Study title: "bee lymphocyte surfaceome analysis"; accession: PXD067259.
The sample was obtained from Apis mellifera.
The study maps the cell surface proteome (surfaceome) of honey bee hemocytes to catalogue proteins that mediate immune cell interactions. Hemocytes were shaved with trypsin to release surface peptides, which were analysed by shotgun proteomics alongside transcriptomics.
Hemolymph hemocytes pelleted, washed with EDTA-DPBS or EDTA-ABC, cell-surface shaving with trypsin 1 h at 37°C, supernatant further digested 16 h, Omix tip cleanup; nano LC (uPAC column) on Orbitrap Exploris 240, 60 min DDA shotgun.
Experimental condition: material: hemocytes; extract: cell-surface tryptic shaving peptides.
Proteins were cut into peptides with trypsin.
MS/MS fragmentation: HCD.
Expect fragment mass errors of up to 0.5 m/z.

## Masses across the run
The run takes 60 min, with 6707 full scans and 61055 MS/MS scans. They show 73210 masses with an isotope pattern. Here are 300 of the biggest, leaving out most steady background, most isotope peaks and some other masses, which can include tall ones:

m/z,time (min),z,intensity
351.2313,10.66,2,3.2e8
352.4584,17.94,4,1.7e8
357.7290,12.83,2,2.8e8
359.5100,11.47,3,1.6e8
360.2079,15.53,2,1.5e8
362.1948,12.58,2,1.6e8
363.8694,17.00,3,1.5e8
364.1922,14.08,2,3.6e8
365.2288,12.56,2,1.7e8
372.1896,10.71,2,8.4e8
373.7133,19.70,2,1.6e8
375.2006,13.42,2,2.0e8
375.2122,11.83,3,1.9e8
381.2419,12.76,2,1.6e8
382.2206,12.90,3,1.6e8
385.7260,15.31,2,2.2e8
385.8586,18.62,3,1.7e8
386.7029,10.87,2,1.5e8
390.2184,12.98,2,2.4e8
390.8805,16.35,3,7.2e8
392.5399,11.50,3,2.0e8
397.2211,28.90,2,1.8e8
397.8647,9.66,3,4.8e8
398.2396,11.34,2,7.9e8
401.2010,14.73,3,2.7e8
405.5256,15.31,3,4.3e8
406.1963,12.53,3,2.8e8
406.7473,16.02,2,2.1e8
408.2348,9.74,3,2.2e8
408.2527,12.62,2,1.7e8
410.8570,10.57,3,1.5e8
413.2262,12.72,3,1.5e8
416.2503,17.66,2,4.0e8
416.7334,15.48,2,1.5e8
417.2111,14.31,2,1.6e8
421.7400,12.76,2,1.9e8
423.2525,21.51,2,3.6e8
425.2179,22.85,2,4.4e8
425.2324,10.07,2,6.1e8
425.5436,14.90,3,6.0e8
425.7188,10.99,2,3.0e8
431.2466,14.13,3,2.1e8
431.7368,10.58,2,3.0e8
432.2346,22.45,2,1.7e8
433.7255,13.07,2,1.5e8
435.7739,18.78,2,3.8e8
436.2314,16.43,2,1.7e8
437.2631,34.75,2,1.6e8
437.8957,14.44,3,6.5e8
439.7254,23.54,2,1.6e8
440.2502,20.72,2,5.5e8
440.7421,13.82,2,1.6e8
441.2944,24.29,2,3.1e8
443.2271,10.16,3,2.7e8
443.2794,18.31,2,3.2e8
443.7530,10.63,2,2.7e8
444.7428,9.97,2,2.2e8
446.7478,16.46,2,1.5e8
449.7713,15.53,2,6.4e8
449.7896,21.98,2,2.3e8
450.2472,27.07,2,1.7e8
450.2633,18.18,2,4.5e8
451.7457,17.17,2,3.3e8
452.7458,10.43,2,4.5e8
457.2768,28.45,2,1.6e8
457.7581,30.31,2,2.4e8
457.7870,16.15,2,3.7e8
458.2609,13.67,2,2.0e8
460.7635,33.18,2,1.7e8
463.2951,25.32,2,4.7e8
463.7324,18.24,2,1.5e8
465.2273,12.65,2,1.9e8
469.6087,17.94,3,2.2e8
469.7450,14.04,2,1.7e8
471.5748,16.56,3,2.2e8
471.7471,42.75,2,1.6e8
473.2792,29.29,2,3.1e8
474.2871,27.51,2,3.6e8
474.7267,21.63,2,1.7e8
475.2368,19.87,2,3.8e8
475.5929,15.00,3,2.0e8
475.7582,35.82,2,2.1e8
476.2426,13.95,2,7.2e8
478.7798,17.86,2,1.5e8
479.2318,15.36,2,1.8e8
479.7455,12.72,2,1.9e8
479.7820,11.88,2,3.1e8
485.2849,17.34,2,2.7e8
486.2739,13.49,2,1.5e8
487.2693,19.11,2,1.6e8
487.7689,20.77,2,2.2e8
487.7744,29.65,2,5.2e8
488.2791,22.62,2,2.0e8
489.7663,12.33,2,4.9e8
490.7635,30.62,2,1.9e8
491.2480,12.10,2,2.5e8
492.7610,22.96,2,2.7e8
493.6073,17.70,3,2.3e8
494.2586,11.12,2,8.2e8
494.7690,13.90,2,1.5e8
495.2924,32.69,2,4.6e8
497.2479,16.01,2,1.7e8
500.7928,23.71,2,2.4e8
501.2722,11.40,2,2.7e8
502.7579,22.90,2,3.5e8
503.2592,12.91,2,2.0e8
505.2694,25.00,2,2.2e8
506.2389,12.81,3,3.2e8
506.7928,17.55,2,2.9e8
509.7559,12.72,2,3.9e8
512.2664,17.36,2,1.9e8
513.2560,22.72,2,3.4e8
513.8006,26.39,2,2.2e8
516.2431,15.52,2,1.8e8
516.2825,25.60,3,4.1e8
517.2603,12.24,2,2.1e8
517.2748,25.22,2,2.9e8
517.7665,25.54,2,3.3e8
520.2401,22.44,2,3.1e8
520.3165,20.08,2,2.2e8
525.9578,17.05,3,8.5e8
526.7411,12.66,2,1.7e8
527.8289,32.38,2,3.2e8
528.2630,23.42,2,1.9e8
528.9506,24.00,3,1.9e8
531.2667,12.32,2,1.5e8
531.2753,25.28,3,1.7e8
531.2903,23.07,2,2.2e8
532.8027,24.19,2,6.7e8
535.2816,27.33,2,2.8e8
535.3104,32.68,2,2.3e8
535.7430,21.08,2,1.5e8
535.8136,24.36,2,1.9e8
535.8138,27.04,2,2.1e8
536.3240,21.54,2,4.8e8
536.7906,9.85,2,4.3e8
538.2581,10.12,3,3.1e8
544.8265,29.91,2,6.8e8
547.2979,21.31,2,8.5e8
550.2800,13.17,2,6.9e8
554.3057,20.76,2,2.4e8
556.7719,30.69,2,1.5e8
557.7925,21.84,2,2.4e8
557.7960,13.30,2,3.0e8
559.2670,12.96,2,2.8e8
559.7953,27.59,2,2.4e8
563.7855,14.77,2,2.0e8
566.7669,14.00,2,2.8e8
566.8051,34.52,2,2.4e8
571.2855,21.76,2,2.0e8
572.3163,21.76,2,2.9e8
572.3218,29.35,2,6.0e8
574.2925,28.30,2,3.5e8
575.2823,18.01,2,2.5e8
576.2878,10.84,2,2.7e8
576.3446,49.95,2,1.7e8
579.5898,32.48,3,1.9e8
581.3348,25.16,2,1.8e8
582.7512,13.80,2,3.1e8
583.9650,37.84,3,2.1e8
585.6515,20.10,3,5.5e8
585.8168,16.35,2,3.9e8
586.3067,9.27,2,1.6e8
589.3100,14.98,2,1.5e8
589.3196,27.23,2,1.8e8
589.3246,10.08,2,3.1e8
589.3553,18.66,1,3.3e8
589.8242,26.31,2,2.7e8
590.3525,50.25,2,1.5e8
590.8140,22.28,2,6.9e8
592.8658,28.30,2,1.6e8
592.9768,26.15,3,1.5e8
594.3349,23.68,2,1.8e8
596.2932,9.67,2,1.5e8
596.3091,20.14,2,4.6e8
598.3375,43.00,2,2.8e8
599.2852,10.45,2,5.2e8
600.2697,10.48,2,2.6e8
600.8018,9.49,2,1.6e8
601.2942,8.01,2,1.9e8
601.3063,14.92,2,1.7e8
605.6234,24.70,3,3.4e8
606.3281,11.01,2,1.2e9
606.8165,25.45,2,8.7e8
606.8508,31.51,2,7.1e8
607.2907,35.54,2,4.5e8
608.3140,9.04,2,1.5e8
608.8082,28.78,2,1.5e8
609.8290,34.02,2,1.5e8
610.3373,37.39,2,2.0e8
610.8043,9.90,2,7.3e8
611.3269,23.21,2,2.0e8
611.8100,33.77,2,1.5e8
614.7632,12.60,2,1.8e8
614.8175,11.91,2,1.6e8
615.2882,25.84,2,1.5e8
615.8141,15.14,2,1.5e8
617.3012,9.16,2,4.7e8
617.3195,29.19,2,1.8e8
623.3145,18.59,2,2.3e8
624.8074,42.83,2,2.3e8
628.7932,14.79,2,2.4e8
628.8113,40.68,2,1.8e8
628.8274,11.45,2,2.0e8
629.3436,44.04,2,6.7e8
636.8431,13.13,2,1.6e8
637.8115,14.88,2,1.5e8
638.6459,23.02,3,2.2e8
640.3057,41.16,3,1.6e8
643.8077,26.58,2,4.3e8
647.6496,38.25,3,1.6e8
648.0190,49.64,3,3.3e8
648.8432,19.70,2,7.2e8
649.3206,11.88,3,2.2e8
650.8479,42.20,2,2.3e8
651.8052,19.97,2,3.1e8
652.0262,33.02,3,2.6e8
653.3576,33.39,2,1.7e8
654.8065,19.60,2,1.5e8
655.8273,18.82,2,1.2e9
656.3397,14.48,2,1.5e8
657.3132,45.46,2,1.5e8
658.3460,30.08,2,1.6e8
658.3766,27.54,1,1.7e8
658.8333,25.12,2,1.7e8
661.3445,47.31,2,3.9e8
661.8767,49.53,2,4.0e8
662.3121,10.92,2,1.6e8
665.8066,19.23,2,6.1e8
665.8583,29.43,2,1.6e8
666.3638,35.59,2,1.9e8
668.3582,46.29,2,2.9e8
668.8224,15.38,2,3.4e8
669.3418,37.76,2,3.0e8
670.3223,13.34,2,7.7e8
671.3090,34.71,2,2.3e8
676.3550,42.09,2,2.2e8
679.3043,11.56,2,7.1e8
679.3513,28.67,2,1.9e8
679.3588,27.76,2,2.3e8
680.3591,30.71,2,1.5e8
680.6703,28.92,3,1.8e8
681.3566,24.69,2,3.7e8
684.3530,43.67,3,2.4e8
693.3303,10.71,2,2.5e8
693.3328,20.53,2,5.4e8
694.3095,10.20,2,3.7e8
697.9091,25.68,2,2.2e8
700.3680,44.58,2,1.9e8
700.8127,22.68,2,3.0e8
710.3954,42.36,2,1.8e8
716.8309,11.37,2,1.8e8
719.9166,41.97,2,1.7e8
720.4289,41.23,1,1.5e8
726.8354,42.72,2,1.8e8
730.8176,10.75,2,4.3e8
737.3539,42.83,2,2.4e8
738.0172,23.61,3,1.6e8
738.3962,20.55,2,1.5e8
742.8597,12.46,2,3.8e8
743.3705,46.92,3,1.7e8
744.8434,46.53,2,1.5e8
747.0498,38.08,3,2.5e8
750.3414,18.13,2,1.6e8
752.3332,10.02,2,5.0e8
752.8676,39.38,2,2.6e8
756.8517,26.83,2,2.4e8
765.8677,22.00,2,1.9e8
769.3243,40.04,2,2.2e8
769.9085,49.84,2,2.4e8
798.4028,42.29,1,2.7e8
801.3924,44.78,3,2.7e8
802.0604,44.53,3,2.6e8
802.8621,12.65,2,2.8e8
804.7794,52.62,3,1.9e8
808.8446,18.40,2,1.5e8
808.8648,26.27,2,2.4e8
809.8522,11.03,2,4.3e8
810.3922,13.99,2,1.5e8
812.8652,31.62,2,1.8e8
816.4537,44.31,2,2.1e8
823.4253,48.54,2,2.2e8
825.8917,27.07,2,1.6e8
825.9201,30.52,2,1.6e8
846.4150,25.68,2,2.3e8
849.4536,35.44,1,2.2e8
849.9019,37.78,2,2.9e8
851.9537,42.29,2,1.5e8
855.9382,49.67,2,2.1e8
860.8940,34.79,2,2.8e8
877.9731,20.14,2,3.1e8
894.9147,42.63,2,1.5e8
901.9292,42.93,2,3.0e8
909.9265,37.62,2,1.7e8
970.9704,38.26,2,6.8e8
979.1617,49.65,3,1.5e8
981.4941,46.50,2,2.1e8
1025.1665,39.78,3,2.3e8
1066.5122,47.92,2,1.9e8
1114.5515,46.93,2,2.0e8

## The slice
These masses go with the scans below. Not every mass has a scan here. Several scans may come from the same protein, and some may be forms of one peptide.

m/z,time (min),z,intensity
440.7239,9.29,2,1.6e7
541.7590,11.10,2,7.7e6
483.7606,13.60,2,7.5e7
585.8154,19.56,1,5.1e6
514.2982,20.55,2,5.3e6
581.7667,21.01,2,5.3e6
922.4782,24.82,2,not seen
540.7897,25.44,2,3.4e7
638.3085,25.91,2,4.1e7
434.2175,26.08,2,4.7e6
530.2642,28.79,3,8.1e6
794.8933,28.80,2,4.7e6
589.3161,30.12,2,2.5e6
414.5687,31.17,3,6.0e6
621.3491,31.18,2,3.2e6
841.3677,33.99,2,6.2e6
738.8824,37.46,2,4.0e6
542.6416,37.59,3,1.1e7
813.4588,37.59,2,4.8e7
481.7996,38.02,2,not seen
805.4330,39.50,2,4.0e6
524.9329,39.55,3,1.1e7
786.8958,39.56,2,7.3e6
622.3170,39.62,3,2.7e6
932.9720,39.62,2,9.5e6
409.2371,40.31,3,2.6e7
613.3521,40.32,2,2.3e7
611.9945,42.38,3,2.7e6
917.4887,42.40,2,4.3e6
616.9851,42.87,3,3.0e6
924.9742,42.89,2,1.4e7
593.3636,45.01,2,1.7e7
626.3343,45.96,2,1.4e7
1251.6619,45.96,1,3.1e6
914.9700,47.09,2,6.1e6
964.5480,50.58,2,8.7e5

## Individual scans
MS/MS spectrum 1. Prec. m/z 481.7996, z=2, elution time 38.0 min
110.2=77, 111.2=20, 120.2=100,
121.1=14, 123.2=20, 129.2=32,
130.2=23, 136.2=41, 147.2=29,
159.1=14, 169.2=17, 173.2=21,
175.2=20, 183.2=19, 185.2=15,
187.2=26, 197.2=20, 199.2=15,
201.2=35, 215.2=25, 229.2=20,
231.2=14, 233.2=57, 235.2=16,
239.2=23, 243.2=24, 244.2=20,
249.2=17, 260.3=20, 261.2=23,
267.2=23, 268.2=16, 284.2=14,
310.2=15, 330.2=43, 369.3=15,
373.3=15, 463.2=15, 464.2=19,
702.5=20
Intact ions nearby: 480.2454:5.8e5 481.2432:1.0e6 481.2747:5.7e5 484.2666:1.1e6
Peptide: IFTVEILK, fairly high, 95%
Source protein: Centromere/kinetochore protein zw10 homolog (725793, A0A7M7FZP2)
Fragment matches:
y1	147.2
y2	260.3
y3	373.3
y6	702.5
b2	261.2
y1-H2O	129.2
a2	233.2
b2-H2O or y2-NH3	243.2
immonium F	120.2

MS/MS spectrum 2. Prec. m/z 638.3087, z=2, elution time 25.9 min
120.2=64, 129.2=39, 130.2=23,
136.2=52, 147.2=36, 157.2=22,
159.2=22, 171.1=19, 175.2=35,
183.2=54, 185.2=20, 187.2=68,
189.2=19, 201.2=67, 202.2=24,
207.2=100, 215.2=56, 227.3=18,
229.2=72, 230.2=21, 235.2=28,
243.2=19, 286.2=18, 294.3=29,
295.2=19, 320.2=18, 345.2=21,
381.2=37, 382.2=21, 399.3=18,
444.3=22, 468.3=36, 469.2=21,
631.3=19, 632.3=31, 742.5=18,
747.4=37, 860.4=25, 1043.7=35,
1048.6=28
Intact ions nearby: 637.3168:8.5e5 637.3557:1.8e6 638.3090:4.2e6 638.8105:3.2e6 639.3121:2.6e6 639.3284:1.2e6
Peptide: LDSTLDYSSFK, high, 99%
Source protein: Trifunctional enzyme subunit alpha, mitochondrial (410325, A0A7M7R7K7)
Fragment matches:
y1	147.2
y2	294.3
y3	381.2
y4	468.3
y5	631.3
b2	229.2
y1-H2O	129.2
b4-H2O	399.3
a2	201.2
immonium F	120.2
immonium Y	136.2

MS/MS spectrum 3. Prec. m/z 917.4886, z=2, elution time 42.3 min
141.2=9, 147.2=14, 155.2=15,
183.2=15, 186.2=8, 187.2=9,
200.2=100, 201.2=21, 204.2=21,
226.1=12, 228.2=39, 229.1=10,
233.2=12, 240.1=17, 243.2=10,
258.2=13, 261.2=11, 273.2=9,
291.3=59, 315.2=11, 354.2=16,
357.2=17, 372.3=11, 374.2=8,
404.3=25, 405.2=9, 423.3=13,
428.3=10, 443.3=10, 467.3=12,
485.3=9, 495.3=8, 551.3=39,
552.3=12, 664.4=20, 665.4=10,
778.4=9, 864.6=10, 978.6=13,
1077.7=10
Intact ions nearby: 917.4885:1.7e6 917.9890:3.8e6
Peptide: NIEQNSAVNSIIFISGK, high, 99%
Source protein: Trifunctional enzyme subunit alpha, mitochondrial (410325, A0A7M7R7K7)
Fragment matches:
y1	147.2
y2	204.2
y3	291.3
y4	404.3
y5	551.3
y6	664.4
y8	864.6
y9	978.6
y10	1077.7
b2	228.2
b3	357.2
b4	485.3
y2-H2O	186.2
y2-NH3	187.2
y3-H2O	273.2
b4-H2O	467.3
a2	200.2
y4 13C	405.2
y5 13C	552.3
y6 13C	665.4

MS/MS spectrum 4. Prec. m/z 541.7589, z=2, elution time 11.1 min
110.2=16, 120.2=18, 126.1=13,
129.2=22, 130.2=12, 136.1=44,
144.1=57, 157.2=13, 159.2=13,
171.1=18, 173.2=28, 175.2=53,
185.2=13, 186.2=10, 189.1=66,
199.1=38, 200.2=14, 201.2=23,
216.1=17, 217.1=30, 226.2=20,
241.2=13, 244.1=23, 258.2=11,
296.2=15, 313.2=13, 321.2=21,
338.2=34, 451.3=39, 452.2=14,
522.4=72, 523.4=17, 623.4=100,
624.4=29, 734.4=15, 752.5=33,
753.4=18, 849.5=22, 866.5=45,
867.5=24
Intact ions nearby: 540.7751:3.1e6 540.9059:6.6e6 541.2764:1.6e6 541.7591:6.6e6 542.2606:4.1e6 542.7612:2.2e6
Peptide: DTNETALYR, high, 99%
Source protein: Trifunctional enzyme subunit alpha, mitochondrial (410325, A0A7M7R7K7)
Fragment matches:
y1	175.2
y2	338.2
y3	451.3
y4	522.4
y5	623.4
y6	752.5
y7	866.5
b2	217.1
y1-H2O	157.2
y2-NH3	321.2
y6-H2O	734.4
y7-NH3	849.5
b2-H2O	199.1
b3-H2O	313.2
a2	189.1
immonium Y	136.1
y3 13C	452.2
y4 13C	523.4
y5 13C	624.4
y6 13C	753.4
y7 13C	867.5

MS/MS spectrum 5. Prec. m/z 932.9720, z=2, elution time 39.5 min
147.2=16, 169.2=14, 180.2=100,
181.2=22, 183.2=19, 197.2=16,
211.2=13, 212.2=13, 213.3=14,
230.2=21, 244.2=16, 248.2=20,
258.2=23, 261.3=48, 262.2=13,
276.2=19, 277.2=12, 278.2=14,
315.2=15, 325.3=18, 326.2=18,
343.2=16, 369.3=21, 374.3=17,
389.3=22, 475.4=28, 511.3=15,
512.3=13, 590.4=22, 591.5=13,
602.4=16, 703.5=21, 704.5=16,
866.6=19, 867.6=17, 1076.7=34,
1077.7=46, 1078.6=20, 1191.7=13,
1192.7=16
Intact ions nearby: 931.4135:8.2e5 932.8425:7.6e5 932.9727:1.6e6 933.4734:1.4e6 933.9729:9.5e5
Peptide: LM[Oxidation]QEGVDPIYLDNLTK, high, 99%
Source protein: Trifunctional enzyme subunit alpha, mitochondrial (410325, A0A7M7R7K7)
Fragment matches:
y1	147.2
y2	248.2
y4	475.4
y5	590.4
y6	703.5
y7	866.6
y9	1076.7
y10	1191.7
b2	261.3
b3	389.3
y2-H2O	230.2
y3-H2O	343.2
b2-NH3	244.2

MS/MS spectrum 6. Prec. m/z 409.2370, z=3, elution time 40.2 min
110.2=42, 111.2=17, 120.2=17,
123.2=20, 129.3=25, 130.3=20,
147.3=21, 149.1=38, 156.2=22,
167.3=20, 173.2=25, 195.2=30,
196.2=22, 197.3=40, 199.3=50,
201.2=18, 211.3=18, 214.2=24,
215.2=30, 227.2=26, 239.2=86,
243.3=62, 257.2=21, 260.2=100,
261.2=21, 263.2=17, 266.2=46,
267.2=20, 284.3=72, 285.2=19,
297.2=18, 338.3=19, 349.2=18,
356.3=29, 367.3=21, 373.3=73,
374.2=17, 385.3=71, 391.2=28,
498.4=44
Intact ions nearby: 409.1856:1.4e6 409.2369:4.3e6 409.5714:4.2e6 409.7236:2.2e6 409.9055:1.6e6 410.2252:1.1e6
Peptide: MQLLEIITHK, high, 99%
Source protein: Trifunctional enzyme subunit alpha, mitochondrial (410325, A0A7M7R7K7)
Fragment matches:
y1	147.3
y2	284.3
y3	385.3
y4	498.4
b2	260.2
b3	373.3
y2-H2O	266.2
y3-H2O	367.3
immonium H	110.2
b3 13C	374.2

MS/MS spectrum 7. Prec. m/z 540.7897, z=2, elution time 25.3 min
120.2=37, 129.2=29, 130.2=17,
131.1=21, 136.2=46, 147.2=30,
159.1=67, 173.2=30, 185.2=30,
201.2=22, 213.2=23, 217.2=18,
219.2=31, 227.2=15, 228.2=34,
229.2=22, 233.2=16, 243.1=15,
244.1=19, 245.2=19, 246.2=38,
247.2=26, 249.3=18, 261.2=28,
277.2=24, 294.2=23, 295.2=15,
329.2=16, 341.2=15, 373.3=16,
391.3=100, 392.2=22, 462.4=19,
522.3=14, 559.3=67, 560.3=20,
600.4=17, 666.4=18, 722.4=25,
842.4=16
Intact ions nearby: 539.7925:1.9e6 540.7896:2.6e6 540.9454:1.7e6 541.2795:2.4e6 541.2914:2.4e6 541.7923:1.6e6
Peptide: TGSLYPAPFK, high, 99%
Source protein: Trifunctional enzyme subunit alpha, mitochondrial (410325, A0A7M7R7K7)
Fragment matches:
y1	147.2
y2	294.2
y3	391.3
y4	462.4
y5	559.3
y6	722.4
b2	159.1
b3	246.2
b5	522.3
y1-H2O	129.2
y2-NH3	277.2
y3-H2O	373.3
b3-H2O	228.2
b4-H2O	341.2
a2	131.1
immonium F	120.2
immonium Y	136.2
y3 13C	392.2
y5 13C	560.3

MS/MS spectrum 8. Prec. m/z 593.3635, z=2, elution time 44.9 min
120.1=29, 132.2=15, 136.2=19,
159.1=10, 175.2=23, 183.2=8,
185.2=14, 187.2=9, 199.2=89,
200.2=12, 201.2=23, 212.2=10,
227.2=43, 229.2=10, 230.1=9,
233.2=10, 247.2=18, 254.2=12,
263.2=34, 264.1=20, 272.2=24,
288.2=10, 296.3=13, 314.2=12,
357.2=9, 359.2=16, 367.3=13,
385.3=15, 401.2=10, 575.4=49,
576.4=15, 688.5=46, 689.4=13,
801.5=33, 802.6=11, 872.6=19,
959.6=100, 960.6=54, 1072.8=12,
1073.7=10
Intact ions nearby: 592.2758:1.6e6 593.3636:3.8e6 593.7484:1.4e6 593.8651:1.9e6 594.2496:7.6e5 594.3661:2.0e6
Peptide: ILSALLSEAIR, high, 99%
Source protein: Trifunctional enzyme subunit alpha, mitochondrial (410325, A0A7M7R7K7)
Fragment matches:
y1	175.2
y2	288.2
y3	359.2
y5	575.4
y6	688.5
y7	801.5
y7++	401.2
y8	872.6
y9	959.6
y10	1072.8
b2	227.2
b3	314.2
b4	385.3
b3-H2O	296.3
b4-H2O	367.3
a2	199.2
a4	357.2
y5 13C	576.4
y6 13C	689.4
y7 13C	802.6
y9 13C	960.6
y10 13C	1073.7

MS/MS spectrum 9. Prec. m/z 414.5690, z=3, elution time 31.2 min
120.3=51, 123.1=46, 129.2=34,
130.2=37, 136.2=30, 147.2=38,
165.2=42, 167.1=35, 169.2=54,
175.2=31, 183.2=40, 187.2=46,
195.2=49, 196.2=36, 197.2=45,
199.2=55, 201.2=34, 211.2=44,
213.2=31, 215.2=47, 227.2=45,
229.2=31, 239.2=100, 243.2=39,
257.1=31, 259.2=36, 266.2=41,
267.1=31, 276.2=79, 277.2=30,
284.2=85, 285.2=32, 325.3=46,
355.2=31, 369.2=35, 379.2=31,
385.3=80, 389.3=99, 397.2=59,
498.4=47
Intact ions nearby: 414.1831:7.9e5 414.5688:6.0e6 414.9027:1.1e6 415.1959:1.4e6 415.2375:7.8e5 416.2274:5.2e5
Relative to scan 6, this peptide measures about 16.00 Da heavier. The peaks in common include that scan's y1, y2, y3 and y4. Moved by the same mass: that scan's b2 to 276.2, b3 to 389.3.
Peptide: M[Oxidation]QLLEIITHK, high, 99%
Source protein: Trifunctional enzyme subunit alpha, mitochondrial (410325, A0A7M7R7K7)
Fragment matches:
y1	147.2
y2	284.2
y3	385.3
y4	498.4
b2	276.2
b3	389.3
y2-H2O	266.2

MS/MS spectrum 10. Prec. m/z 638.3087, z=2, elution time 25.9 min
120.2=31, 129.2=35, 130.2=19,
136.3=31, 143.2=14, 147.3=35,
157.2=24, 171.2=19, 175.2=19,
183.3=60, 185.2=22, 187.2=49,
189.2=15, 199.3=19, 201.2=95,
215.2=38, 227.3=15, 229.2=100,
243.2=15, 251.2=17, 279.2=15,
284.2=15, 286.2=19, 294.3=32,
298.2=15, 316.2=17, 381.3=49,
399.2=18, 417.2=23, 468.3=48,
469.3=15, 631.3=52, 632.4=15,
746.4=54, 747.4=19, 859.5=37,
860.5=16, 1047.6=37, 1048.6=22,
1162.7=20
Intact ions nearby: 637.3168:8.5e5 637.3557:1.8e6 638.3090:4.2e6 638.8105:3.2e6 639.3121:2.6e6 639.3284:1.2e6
The same precursor as scan 2 and at about the same time. Recurring here: scan 2's b2, y1, y2, y3, y4 and y5.
Peptide: LDSTLDYSSFK, high, 99%
Source protein: Trifunctional enzyme subunit alpha, mitochondrial (410325, A0A7M7R7K7)
Fragment matches:
y1	147.3
y2	294.3
y3	381.3
y4	468.3
y5	631.3
y6	746.4
y7	859.5
y9	1047.6
y10	1162.7
b2	229.2
b3	316.2
b4	417.2
y1-H2O	129.2
b3-H2O	298.2
b4-H2O	399.2
a2	201.2
immonium F	120.2
immonium Y	136.3
y4 13C	469.3
y5 13C	632.4
y6 13C	747.4
y7 13C	860.5
y9 13C	1048.6

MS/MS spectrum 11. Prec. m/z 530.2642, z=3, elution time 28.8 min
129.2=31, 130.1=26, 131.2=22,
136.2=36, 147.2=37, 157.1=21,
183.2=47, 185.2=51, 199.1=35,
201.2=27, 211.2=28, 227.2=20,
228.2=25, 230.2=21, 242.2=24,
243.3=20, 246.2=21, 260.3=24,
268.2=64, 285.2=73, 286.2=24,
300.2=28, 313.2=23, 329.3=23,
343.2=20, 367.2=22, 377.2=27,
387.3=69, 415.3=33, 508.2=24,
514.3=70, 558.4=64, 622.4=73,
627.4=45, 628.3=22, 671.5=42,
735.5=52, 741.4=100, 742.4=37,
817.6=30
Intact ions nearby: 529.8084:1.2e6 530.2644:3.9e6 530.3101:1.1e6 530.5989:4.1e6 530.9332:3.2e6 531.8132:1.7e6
Peptide: FHGGDINILNDM[Oxidation]VK, high, 99%
Source protein: Trifunctional enzyme subunit alpha, mitochondrial (410325, A0A7M7R7K7)
Fragment matches:
y1	147.2
y2	246.2
y4	508.2
y5	622.4
y6	735.5
b2	285.2
b5	514.3
b6	627.4
b7	741.4
y1-H2O	129.2
y2-H2O	228.2
b6 13C	628.3
b7 13C	742.4

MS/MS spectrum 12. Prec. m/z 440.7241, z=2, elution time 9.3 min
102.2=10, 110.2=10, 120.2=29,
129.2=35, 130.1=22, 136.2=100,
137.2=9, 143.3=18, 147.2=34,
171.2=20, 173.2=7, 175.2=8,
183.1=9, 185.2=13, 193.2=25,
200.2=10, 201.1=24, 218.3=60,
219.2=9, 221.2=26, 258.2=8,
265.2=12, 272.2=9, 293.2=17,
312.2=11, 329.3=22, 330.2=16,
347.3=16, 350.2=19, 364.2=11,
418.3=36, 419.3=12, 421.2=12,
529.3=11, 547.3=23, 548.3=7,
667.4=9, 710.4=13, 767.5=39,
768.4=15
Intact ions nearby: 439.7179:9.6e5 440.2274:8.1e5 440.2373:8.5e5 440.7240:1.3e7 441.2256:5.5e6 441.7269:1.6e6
Peptide: LGYEAEAK, high, 99%
Source protein: Trifunctional enzyme subunit alpha, mitochondrial (410325, A0A7M7R7K7)
Fragment matches:
y1	147.2
y2	218.3
y3	347.3
y4	418.3
y5	547.3
y6	710.4
y7	767.5
b2	171.2
y1-H2O	129.2
y2-H2O	200.2
y3-H2O	329.3
a2	143.3
immonium Y	136.2
y4 13C	419.3
y5 13C	548.3
y7 13C	768.4

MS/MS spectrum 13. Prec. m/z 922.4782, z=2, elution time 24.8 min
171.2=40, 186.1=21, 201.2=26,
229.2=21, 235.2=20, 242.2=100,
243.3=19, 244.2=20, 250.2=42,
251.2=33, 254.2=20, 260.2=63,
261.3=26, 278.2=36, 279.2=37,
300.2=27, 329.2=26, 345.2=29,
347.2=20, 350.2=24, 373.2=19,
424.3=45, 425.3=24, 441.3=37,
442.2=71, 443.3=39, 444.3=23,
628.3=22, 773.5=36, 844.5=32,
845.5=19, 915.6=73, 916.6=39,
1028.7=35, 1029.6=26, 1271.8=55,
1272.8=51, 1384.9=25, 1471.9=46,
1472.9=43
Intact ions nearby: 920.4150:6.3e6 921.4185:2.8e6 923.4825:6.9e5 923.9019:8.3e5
Peptide: TSAISINEIAAGSNRPDK, fairly high, 90%
Source protein: Trifunctional enzyme subunit alpha, mitochondrial (410325, A0A7M7R7K7)
Fragment matches:
y7	773.5
y8	844.5
y9	915.6
y10	1028.7
y12	1271.8
y13	1384.9
y14	1471.9
b3	260.2
b4	373.2
y2-H2O	244.2
b2-H2O	171.2
b3-H2O	242.2
b5-H2O	442.2
a4	345.2
y8 13C	845.5
y9 13C	916.6
y10 13C	1029.6
y12 13C	1272.8
y14 13C	1472.9

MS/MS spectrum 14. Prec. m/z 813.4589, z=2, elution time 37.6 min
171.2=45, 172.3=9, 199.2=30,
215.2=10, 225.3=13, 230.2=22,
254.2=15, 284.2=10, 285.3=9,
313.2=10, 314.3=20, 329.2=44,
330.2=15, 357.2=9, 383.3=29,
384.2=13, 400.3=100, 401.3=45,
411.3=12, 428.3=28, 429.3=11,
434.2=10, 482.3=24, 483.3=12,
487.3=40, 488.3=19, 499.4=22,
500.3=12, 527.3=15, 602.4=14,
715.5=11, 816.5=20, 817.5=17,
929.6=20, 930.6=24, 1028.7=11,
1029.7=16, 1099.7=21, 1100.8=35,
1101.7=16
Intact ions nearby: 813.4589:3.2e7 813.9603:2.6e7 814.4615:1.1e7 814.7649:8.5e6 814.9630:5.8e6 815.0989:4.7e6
Peptide: VVDNVAVLTLDSPGVK, high, 99%
Source protein: Trifunctional enzyme subunit alpha, mitochondrial (410325, A0A7M7R7K7)
Fragment matches:
y4	400.3
y5	487.3
y6	602.4
y7	715.5
y8	816.5
y9	929.6
y10	1028.7
y11	1099.7
b2	199.2
b3	314.3
b4	428.3
b5	527.3
y4-NH3	383.3
b4-NH3	411.3
a2	171.2
a5	499.4
b4 13C	429.3

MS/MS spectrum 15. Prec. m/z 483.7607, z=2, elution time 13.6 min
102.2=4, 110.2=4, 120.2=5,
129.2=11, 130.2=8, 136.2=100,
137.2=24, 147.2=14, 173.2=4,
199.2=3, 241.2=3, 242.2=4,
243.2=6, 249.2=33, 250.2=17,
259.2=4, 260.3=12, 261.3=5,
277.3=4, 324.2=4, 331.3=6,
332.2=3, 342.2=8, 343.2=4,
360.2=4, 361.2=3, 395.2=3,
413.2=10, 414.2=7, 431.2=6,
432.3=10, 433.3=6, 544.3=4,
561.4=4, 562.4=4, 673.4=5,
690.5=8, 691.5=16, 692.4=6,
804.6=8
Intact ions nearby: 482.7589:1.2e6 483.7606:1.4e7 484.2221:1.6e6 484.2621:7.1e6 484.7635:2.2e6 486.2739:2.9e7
Peptide: YLEETAIK, high, 99%
Source protein: Trifunctional enzyme subunit alpha, mitochondrial (410325, A0A7M7R7K7)
Fragment matches:
y1	147.2
y2	260.3
y3	331.3
y4	432.3
y5	561.4
y6	690.5
b2	277.3
y1-H2O	129.2
y2-H2O	242.2
y2-NH3	243.2
y5-NH3	544.3
y6-NH3	673.4
b2-H2O	259.2
a2	249.2

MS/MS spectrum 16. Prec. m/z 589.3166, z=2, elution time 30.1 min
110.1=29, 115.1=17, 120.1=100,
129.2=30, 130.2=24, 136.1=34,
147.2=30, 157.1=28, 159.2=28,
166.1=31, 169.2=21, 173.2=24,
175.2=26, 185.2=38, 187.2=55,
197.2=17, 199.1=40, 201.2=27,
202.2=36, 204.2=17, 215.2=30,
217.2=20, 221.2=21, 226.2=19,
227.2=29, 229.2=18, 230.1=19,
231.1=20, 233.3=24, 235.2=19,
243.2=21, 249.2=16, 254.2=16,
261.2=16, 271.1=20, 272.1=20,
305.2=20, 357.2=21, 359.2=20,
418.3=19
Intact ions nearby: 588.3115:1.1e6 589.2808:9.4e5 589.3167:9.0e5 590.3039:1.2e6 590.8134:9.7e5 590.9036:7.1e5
Peptide: SNSLNMILTGK, high, 99%
Source protein: Trifunctional enzyme subunit alpha, mitochondrial (410325, A0A7M7R7K7)
Fragment matches:
y1	147.2
y2	204.2
y3	305.2
y4	418.3
b2	202.2
y1-H2O	129.2
b3-H2O	271.1
b3-NH3	272.1
a3	261.2

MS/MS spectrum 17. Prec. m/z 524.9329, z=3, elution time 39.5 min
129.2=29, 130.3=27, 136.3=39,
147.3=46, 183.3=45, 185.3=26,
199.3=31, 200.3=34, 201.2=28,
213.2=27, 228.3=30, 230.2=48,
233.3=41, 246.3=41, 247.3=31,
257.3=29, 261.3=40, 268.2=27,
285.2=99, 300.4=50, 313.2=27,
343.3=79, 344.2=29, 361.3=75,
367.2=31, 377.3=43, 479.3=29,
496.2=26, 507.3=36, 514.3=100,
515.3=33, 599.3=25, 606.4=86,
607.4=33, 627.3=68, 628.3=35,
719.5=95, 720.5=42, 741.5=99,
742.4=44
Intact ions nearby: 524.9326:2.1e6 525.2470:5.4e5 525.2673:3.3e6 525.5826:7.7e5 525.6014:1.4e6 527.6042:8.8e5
Compared with scan 11, this peptide measures about 15.99 Da lighter. Recurring here: that scan's b2, b5, b6, b7, y1 and y2. Moved by the same mass: scan 11's y5 to 606.4, y6 to 719.5.
Peptide: FHGGDINILNDMVK, high, 99%
Source protein: Trifunctional enzyme subunit alpha, mitochondrial (410325, A0A7M7R7K7)
Fragment matches:
y1	147.3
y2	246.3
y3	377.3
y5	606.4
y6	719.5
b2	285.2
b4++	200.3
b5	514.3
b6	627.3
b7	741.5
y1-H2O	129.2
y2-H2O	228.3
b2-NH3	268.2
b5-H2O	496.2
a2	257.3
b5 13C	515.3
y5 13C	607.4
b6 13C	628.3
y6 13C	720.5
b7 13C	742.4

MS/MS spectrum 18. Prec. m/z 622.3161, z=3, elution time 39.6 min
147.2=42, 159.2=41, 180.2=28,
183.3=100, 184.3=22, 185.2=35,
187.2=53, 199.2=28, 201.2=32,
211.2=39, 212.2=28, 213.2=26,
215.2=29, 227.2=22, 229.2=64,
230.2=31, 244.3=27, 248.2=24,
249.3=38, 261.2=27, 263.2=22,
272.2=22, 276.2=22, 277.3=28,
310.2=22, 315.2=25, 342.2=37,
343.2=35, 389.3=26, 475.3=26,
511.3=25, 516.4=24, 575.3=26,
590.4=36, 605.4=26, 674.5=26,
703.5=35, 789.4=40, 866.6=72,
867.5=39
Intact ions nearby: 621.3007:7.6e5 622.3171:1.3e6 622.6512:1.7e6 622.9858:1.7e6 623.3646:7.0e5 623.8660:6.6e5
Same neutral mass as scan 5, in a different charge state and at about the same time. Recurring here: scan 5's b2, b3, y1, y2, y4, y5, y6 and y7.
Peptide: LM[Oxidation]QEGVDPIYLDNLTK, high, 99%
Source protein: Trifunctional enzyme subunit alpha, mitochondrial (410325, A0A7M7R7K7)
Fragment matches:
y1	147.2
y2	248.2
y4	475.3
y5	590.4
y6	703.5
y7	866.6
b2	261.2
b3	389.3
b5	575.3
b7	789.4
y12++ or b6	674.5
y7 13C	867.5

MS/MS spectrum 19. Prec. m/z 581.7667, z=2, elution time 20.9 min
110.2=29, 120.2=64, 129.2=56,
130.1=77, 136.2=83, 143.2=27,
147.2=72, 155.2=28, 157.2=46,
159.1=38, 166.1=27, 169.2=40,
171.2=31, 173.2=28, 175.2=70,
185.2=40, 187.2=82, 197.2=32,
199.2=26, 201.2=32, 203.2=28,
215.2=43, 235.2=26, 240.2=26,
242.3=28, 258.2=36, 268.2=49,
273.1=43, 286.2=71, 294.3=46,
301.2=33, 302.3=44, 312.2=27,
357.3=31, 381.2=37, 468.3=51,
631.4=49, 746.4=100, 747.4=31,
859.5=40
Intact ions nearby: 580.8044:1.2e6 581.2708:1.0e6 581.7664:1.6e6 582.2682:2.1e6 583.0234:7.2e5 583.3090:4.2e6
Against scan 2, this peptide measures about 113.08 Da lighter. The peaks in common include scan 2's y1, y2, y3, y4 and y5.
Peptide: DSTLDYSSFK, high, 99%
Source protein: Trifunctional enzyme subunit alpha, mitochondrial (410325, A0A7M7R7K7)
Fragment matches:
y1	147.2
y2	294.3
y3	381.2
y4	468.3
y5	631.4
y6	746.4
y7	859.5
b2	203.2
y1-H2O	129.2
b3-H2O	286.2
a2	175.2
immonium F	120.2
immonium Y	136.2
y6 13C	747.4

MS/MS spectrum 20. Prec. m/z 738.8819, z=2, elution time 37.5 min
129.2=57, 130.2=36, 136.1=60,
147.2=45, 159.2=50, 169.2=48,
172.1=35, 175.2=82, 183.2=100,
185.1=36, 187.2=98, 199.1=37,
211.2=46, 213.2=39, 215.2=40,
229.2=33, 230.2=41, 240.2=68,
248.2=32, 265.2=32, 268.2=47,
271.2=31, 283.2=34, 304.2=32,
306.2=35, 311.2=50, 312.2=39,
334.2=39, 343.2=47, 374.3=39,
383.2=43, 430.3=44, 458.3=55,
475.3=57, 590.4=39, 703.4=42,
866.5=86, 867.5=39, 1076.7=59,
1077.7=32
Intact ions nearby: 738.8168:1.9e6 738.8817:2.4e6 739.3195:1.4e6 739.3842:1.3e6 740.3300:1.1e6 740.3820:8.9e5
Compared with scan 18, the neutral mass is about 388.18 Da lighter. The peaks in common include that scan's y1, y2, y4, y5, y6 and y7. Moved by the same mass: scan 18's b5 to 187.2 (b2 here).
Peptide: EGVDPIYLDNLTK, high, 99%
Source protein: Trifunctional enzyme subunit alpha, mitochondrial (410325, A0A7M7R7K7)
Fragment matches:
y1	147.2
y2	248.2
y4	475.3
y5	590.4
y6	703.4
y7	866.5
y9	1076.7
b2	187.2
y1-H2O	129.2
b3-H2O	268.2
b4-H2O	383.2
a2	159.2
immonium Y	136.1
y7 13C	867.5
y9 13C	1077.7

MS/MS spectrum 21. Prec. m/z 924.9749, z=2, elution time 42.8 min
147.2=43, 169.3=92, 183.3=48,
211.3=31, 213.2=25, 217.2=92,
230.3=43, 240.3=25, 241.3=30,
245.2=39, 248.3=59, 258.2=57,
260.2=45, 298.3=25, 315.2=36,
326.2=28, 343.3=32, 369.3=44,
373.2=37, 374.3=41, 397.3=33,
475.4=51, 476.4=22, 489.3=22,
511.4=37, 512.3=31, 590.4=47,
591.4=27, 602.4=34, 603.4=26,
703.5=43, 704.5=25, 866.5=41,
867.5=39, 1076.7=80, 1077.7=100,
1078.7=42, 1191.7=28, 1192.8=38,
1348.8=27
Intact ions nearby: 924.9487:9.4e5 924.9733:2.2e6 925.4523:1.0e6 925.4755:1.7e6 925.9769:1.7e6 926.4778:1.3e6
Against scan 18, this peptide measures about 15.99 Da lighter. Recurring here: scan 18's y1, y2, y4, y5, y6 and y7. Shifted by that mass: scan 18's b2 to 245.2, b3 to 373.2.
Peptide: LMQEGVDPIYLDNLTK, high, 99%
Source protein: Trifunctional enzyme subunit alpha, mitochondrial (410325, A0A7M7R7K7)
Fragment matches:
y1	147.2
y2	248.3
y4	475.4
y5	590.4
y6	703.5
y7	866.5
y9	1076.7
y10	1191.7
b2	245.2
b3	373.2
a2	217.2
y4 13C	476.4
y6 13C	704.5

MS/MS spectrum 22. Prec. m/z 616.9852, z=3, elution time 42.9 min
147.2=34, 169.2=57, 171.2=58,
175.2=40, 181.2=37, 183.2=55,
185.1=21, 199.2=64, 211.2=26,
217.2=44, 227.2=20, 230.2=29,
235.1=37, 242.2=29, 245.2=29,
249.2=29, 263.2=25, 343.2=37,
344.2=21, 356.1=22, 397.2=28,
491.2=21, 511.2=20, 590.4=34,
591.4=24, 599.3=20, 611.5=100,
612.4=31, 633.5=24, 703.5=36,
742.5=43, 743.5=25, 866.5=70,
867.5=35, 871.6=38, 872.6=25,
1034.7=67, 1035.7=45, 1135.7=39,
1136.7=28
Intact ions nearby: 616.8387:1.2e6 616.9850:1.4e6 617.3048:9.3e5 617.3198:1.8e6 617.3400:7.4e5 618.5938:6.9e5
The same neutral mass as scan 21, at another charge and at about the same time. Recurring here: that scan's b2, y1, y5, y6 and y7.
Peptide: LMQEGVDPIYLDNLTK, fairly high, 90%
Source protein: Trifunctional enzyme subunit alpha, mitochondrial (410325, A0A7M7R7K7)
Fragment matches:
y1	147.2
y3++	181.2
y5	590.4
y6	703.5
y7	866.5
b2	245.2
y2-H2O	230.2
b2-H2O	227.2
a2	217.2
y7 13C	867.5

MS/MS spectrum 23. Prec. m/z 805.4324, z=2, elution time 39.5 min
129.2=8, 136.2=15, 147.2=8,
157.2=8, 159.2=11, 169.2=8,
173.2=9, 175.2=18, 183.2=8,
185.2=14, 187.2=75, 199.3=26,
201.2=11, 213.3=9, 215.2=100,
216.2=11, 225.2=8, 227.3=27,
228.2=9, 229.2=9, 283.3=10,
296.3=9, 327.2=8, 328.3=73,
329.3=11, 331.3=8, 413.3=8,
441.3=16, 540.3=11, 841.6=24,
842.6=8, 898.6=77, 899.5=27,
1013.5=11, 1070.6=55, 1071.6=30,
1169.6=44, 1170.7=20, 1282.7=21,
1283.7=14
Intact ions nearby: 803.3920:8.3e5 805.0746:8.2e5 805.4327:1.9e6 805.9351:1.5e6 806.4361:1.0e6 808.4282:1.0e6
Peptide: TIIIVGDGPGFYTTR, high, 99%
Source protein: Trifunctional enzyme subunit alpha, mitochondrial (410325, A0A7M7R7K7)
Fragment matches:
y1	175.2
y4	540.3
y7	841.6
y8	898.6
y9	1013.5
y11	1169.6
y12	1282.7
b2	215.2
b3	328.3
b4	441.3
y1-H2O	157.2
a2	187.2
a4	413.3
y10 or b11	1070.6
immonium Y	136.2
y7 13C	842.6
y8 13C	899.5
y11 13C	1170.7
y12 13C	1283.7

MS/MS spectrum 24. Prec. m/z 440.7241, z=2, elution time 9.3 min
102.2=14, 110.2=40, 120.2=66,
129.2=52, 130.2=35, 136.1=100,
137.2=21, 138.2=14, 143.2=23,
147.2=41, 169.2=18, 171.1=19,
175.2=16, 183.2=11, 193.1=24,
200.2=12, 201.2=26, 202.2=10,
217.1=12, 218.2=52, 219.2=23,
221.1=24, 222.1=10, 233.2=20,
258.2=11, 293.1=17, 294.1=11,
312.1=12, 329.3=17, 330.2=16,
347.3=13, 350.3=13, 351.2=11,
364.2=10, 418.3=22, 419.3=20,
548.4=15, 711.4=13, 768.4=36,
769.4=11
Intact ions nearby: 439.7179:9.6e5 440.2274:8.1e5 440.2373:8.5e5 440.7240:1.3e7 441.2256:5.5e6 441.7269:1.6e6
Same precursor as scan 12 and at about the same time. Recurring here: that scan's b2, y1, y2, y3 and y4.
Peptide: LGYEAEAK, high, 99%
Source protein: Trifunctional enzyme subunit alpha, mitochondrial (410325, A0A7M7R7K7)
Fragment matches:
y1	147.2
y2	218.2
y3	347.3
y4	418.3
b2	171.1
y1-H2O	129.2
y2-H2O	200.2
y3-H2O	329.3
a2	143.2
immonium Y	136.1

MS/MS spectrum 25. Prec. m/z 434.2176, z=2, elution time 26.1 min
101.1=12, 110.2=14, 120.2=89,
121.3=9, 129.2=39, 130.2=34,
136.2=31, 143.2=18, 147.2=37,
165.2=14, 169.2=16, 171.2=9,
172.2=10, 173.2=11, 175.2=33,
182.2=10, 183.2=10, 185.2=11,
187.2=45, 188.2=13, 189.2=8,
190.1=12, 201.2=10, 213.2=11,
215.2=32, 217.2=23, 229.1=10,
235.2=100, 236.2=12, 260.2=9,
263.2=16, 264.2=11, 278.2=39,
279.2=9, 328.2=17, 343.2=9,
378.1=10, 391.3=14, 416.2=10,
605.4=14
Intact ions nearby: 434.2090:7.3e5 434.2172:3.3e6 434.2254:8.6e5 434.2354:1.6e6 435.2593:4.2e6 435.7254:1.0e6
Peptide: DFDVIMK, fairly high, 85%
Source protein: Trifunctional enzyme subunit alpha, mitochondrial (410325, A0A7M7R7K7)
Fragment matches:
y1	147.2
y2	278.2
y3	391.3
y5	605.4
b2	263.2
b3	378.1
y1-H2O	129.2
y2-H2O	260.2
a2	235.2
immonium F	120.2

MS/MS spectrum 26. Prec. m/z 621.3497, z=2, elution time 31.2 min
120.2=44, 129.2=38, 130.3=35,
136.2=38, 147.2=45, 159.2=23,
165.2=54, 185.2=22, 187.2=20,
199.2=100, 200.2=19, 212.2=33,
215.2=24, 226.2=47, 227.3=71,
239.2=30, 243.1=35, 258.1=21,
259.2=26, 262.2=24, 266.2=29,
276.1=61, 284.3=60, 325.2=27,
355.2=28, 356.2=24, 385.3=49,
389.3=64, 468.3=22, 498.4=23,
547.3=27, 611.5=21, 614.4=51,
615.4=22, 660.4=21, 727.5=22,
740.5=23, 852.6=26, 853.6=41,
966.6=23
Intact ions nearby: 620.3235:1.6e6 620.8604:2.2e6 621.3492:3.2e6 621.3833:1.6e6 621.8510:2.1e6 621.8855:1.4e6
Same neutral mass as scan 9, in a different charge state and at about the same time. Shared peaks include scan 9's b2, b3, y1, y2, y3 and y4.
Peptide: M[Oxidation]QLLEIITHK, high, 99%
Source protein: Trifunctional enzyme subunit alpha, mitochondrial (410325, A0A7M7R7K7)
Fragment matches:
y1	147.2
y2	284.3
y3	385.3
y4	498.4
y5	611.5
y6	740.5
y7	853.6
y8	966.6
b2	276.1
b3	389.3
y1-H2O	129.2
y2-H2O	266.2
b2-H2O	258.1
b2-NH3	259.2
b6-NH3	727.5
a1	120.2

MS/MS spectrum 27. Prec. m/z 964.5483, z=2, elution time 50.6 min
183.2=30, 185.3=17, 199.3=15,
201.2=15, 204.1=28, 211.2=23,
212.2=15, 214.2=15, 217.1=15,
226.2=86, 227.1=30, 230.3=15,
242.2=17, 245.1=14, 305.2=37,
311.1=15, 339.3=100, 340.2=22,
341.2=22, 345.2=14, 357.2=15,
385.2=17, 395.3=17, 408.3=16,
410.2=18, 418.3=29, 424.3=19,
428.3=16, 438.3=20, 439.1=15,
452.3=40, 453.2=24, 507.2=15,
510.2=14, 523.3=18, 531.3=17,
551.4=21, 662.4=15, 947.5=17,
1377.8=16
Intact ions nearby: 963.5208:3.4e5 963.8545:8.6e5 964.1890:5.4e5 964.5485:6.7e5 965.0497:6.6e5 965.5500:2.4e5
Against scan 16, the neutral mass is about 750.46 Da heavier. Recurring here: that scan's y2, y3 and y4.
Peptide: LPQLVSLSNSLNMILTGK, high, 99%
Source protein: Trifunctional enzyme subunit alpha, mitochondrial (410325, A0A7M7R7K7)
Fragment matches:
y2	204.1
y3	305.2
y4	418.3
y5	531.3
y6	662.4
y13	1377.8
b2	211.2
b3	339.3
b4	452.3
b5	551.4
a2	183.2
a3	311.1
a4	424.3

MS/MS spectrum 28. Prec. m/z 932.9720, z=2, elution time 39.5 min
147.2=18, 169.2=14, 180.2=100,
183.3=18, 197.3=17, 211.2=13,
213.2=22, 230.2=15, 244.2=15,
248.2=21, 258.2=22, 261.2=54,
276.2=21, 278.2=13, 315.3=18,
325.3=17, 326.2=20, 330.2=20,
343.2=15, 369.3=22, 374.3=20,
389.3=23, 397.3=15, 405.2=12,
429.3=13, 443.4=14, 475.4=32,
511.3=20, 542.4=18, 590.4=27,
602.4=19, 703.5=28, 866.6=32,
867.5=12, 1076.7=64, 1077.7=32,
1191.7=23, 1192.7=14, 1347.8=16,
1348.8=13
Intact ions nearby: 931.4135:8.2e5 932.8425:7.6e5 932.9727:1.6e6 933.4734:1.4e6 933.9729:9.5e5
The same precursor as scan 5 and at about the same time. The peaks in common include scan 5's y1, y2, y4, y5, y6, y7, y9 and y10.
Peptide: LM[Oxidation]QEGVDPIYLDNLTK, high, 99%
Source protein: Trifunctional enzyme subunit alpha, mitochondrial (410325, A0A7M7R7K7)
Fragment matches:
y1	147.2
y2	248.2
y4	475.4
y5	590.4
y6	703.5
y7	866.6
y9	1076.7
y10	1191.7
y12	1347.8
b2	261.2
b3	389.3
y2-H2O	230.2
y3-H2O	343.2
b2-NH3	244.2
y7 13C	867.5
y9 13C	1077.7
y10 13C	1192.7
y12 13C	1348.8

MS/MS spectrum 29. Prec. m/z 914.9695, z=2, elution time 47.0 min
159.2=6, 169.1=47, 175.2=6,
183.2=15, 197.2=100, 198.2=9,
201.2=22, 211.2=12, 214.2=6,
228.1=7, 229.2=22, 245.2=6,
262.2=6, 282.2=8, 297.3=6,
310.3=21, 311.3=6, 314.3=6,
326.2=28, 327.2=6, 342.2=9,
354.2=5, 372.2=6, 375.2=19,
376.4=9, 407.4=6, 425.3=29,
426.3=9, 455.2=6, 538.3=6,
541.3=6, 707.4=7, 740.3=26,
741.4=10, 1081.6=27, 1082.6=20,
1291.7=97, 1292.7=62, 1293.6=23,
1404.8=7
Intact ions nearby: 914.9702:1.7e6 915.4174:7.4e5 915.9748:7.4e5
Peptide: DIPVIPLPEDSYDISR, high, 99%
Source protein: Waprin-Phi1 (408864, A0A7M7GYJ0)
Fragment matches:
y1	175.2
y2	262.2
y3	375.2
y6	740.3
y9	1081.6
y9++	541.3
y11	1291.7
y12	1404.8
b2	229.2
b3	326.2
b4	425.3
b5	538.3
y2-NH3	245.2
b2-H2O	211.2
b4-H2O	407.4
a2	201.2
b4 13C	426.3
y6 13C	741.4
y9 13C	1082.6
y11 13C	1292.7

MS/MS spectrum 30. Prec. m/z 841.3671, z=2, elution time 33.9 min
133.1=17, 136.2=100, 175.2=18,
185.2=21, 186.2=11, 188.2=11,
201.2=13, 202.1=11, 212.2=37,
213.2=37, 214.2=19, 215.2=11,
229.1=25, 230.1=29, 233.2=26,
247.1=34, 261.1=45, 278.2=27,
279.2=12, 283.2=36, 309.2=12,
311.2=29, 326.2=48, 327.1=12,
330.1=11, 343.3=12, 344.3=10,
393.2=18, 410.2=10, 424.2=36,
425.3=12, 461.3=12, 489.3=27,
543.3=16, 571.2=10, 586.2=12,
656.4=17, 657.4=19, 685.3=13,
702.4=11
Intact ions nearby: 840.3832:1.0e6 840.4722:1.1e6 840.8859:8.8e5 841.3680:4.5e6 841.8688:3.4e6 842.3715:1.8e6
Peptide: VNPNNYPYYFYNN, fairly high, 95%
Source protein: Waprin-Phi1 (408864, A0A7M7GYJ0)
Fragment matches:
y1	133.1
y2	247.1
y3	410.2
b3	311.2
y2-H2O	229.1
y2-NH3	230.1
y3-NH3	393.2
b6-NH3	685.3
a3	283.2
b6 or y5-H2O	702.4
immonium Y	136.2

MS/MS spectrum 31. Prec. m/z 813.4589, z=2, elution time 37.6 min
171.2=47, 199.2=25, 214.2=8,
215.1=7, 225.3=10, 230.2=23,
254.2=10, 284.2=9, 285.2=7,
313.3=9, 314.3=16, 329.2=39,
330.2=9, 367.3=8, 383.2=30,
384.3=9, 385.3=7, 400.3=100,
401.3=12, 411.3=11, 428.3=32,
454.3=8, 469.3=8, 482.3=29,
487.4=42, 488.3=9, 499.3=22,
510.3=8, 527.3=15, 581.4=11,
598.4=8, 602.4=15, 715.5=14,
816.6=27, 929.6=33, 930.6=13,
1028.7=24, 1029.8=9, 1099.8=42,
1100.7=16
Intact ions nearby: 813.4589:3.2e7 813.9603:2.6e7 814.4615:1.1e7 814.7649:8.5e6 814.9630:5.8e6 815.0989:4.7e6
Same precursor as scan 14 and at about the same time. The peaks in common include that scan's y4, y5, y6, y7, y8, y9, y10 and y11.
Peptide: VVDNVAVLTLDSPGVK, high, 99%
Source protein: Trifunctional enzyme subunit alpha, mitochondrial (410325, A0A7M7R7K7)
Fragment matches:
y4	400.3
y5	487.4
y6	602.4
y7	715.5
y8	816.6
y9	929.6
y10	1028.7
y11	1099.8
b2	199.2
b3	314.3
b4	428.3
b5	527.3
b6	598.4
y4-NH3	383.2
y5-H2O	469.3
b4-NH3	411.3
b5-NH3	510.3
b6-NH3	581.4
a2	171.2
a5	499.3
y4-NH3 13C	384.3
y4 13C	401.3
y5 13C	488.3
y9 13C	930.6
y10 13C	1029.8
y11 13C	1100.7

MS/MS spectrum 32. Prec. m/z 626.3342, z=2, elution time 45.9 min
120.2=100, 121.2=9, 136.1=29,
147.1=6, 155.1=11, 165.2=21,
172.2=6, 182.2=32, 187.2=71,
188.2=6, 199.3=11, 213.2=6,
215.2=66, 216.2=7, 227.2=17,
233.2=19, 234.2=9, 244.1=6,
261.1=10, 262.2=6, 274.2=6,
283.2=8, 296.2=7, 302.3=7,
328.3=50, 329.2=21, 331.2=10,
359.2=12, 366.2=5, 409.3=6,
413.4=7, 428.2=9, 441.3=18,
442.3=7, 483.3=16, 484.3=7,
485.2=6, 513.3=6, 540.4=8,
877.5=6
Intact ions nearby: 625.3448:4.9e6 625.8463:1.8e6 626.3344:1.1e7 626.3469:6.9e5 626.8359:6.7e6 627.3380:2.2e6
Compared with scan 23, the neutral mass is about 358.20 Da lighter. Recurring here: scan 23's b2, b3 and b4. Moved by the same mass: that scan's y4 to 182.2 (y1 here), y7 to 483.3 (y4 here).
Peptide: TIIIVGDGPGFY, high, 99%
Source protein: Trifunctional enzyme subunit alpha, mitochondrial (410325, A0A7M7R7K7)
Fragment matches:
y1	182.2
y2	329.2
y4	483.3
b2	215.2
b3	328.3
b4	441.3
b5	540.4
a2	187.2
a4	413.4
immonium F	120.2
immonium Y	136.1
y4 13C	484.3

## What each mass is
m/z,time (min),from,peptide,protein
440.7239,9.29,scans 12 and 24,LGYEAEAK,"Trifunctional enzyme subunit alpha, mitochondrial (A0A7M7R7K7)"
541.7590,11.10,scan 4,DTNETALYR,"Trifunctional enzyme subunit alpha, mitochondrial (A0A7M7R7K7)"
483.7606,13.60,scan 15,YLEETAIK,"Trifunctional enzyme subunit alpha, mitochondrial (A0A7M7R7K7)"
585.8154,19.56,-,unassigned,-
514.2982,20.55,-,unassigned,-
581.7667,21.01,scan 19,DSTLDYSSFK,"Trifunctional enzyme subunit alpha, mitochondrial (A0A7M7R7K7)"
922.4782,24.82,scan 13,TSAISINEIAAGSNRPDK,"Trifunctional enzyme subunit alpha, mitochondrial (A0A7M7R7K7)"
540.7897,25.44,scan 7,TGSLYPAPFK,"Trifunctional enzyme subunit alpha, mitochondrial (A0A7M7R7K7)"
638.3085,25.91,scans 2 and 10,LDSTLDYSSFK,"Trifunctional enzyme subunit alpha, mitochondrial (A0A7M7R7K7)"
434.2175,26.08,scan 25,DFDVIMK,"Trifunctional enzyme subunit alpha, mitochondrial (A0A7M7R7K7)"
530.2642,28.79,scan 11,FHGGDINILNDM[Oxidation]VK,"Trifunctional enzyme subunit alpha, mitochondrial (A0A7M7R7K7)"
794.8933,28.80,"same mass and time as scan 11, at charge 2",FHGGDINILNDM[Oxidation]VK,"Trifunctional enzyme subunit alpha, mitochondrial (A0A7M7R7K7)"
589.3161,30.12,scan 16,SNSLNMILTGK,"Trifunctional enzyme subunit alpha, mitochondrial (A0A7M7R7K7)"
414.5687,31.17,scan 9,M[Oxidation]QLLEIITHK,"Trifunctional enzyme subunit alpha, mitochondrial (A0A7M7R7K7)"
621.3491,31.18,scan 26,M[Oxidation]QLLEIITHK,"Trifunctional enzyme subunit alpha, mitochondrial (A0A7M7R7K7)"
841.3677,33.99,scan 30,VNPNNYPYYFYNN,Waprin-Phi1 (A0A7M7GYJ0)
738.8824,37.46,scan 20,EGVDPIYLDNLTK,"Trifunctional enzyme subunit alpha, mitochondrial (A0A7M7R7K7)"
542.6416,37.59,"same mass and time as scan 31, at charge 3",VVDNVAVLTLDSPGVK,"Trifunctional enzyme subunit alpha, mitochondrial (A0A7M7R7K7)"
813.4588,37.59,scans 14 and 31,VVDNVAVLTLDSPGVK,"Trifunctional enzyme subunit alpha, mitochondrial (A0A7M7R7K7)"
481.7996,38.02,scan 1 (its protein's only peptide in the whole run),IFTVEILK,Centromere/kinetochore protein zw10 homolog (A0A7M7FZP2) (rests on one peptide)
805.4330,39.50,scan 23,TIIIVGDGPGFYTTR,"Trifunctional enzyme subunit alpha, mitochondrial (A0A7M7R7K7)"
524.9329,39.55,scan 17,FHGGDINILNDMVK,"Trifunctional enzyme subunit alpha, mitochondrial (A0A7M7R7K7)"
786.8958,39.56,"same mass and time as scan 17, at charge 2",FHGGDINILNDMVK,"Trifunctional enzyme subunit alpha, mitochondrial (A0A7M7R7K7)"
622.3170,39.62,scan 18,LM[Oxidation]QEGVDPIYLDNLTK,"Trifunctional enzyme subunit alpha, mitochondrial (A0A7M7R7K7)"
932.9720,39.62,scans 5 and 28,LM[Oxidation]QEGVDPIYLDNLTK,"Trifunctional enzyme subunit alpha, mitochondrial (A0A7M7R7K7)"
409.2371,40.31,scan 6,MQLLEIITHK,"Trifunctional enzyme subunit alpha, mitochondrial (A0A7M7R7K7)"
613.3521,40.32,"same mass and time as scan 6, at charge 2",MQLLEIITHK,"Trifunctional enzyme subunit alpha, mitochondrial (A0A7M7R7K7)"
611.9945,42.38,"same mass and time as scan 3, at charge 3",NIEQNSAVNSIIFISGK,"Trifunctional enzyme subunit alpha, mitochondrial (A0A7M7R7K7)"
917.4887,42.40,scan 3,NIEQNSAVNSIIFISGK,"Trifunctional enzyme subunit alpha, mitochondrial (A0A7M7R7K7)"
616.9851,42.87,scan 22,LMQEGVDPIYLDNLTK,"Trifunctional enzyme subunit alpha, mitochondrial (A0A7M7R7K7)"
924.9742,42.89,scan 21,LMQEGVDPIYLDNLTK,"Trifunctional enzyme subunit alpha, mitochondrial (A0A7M7R7K7)"
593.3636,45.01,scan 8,ILSALLSEAIR,"Trifunctional enzyme subunit alpha, mitochondrial (A0A7M7R7K7)"
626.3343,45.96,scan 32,TIIIVGDGPGFY,"Trifunctional enzyme subunit alpha, mitochondrial (A0A7M7R7K7)"
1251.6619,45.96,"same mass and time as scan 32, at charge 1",TIIIVGDGPGFY,"Trifunctional enzyme subunit alpha, mitochondrial (A0A7M7R7K7)"
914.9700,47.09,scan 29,DIPVIPLPEDSYDISR,Waprin-Phi1 (A0A7M7GYJ0)
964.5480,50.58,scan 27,LPQLVSLSNSLNMILTGK,"Trifunctional enzyme subunit alpha, mitochondrial (A0A7M7R7K7)"

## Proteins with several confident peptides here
- Scans 2, 3, 4, 5, 6, 7, 8, 9, 10, 11, 12, 13, 14, 15, 16, 17, 18, 19, 20, 21, 22, 23, 24, 25, 26, 27, 28, 31 and 32: 19 peptides of Trifunctional enzyme subunit alpha, mitochondrial (410325, A0A7M7R7K7). These scans cover residues 46-61, 79-95, 189-206, 240-247, 296-305, 320-327, 386-401, 431-441, 478-495, 508-517, 537-578 and 613-626 of its 764 residues.
- Scans 29 and 30: 2 peptides of Waprin-Phi1 (408864, A0A7M7GYJ0). These scans cover residues 135-150 and 156-168 of its 168 residues.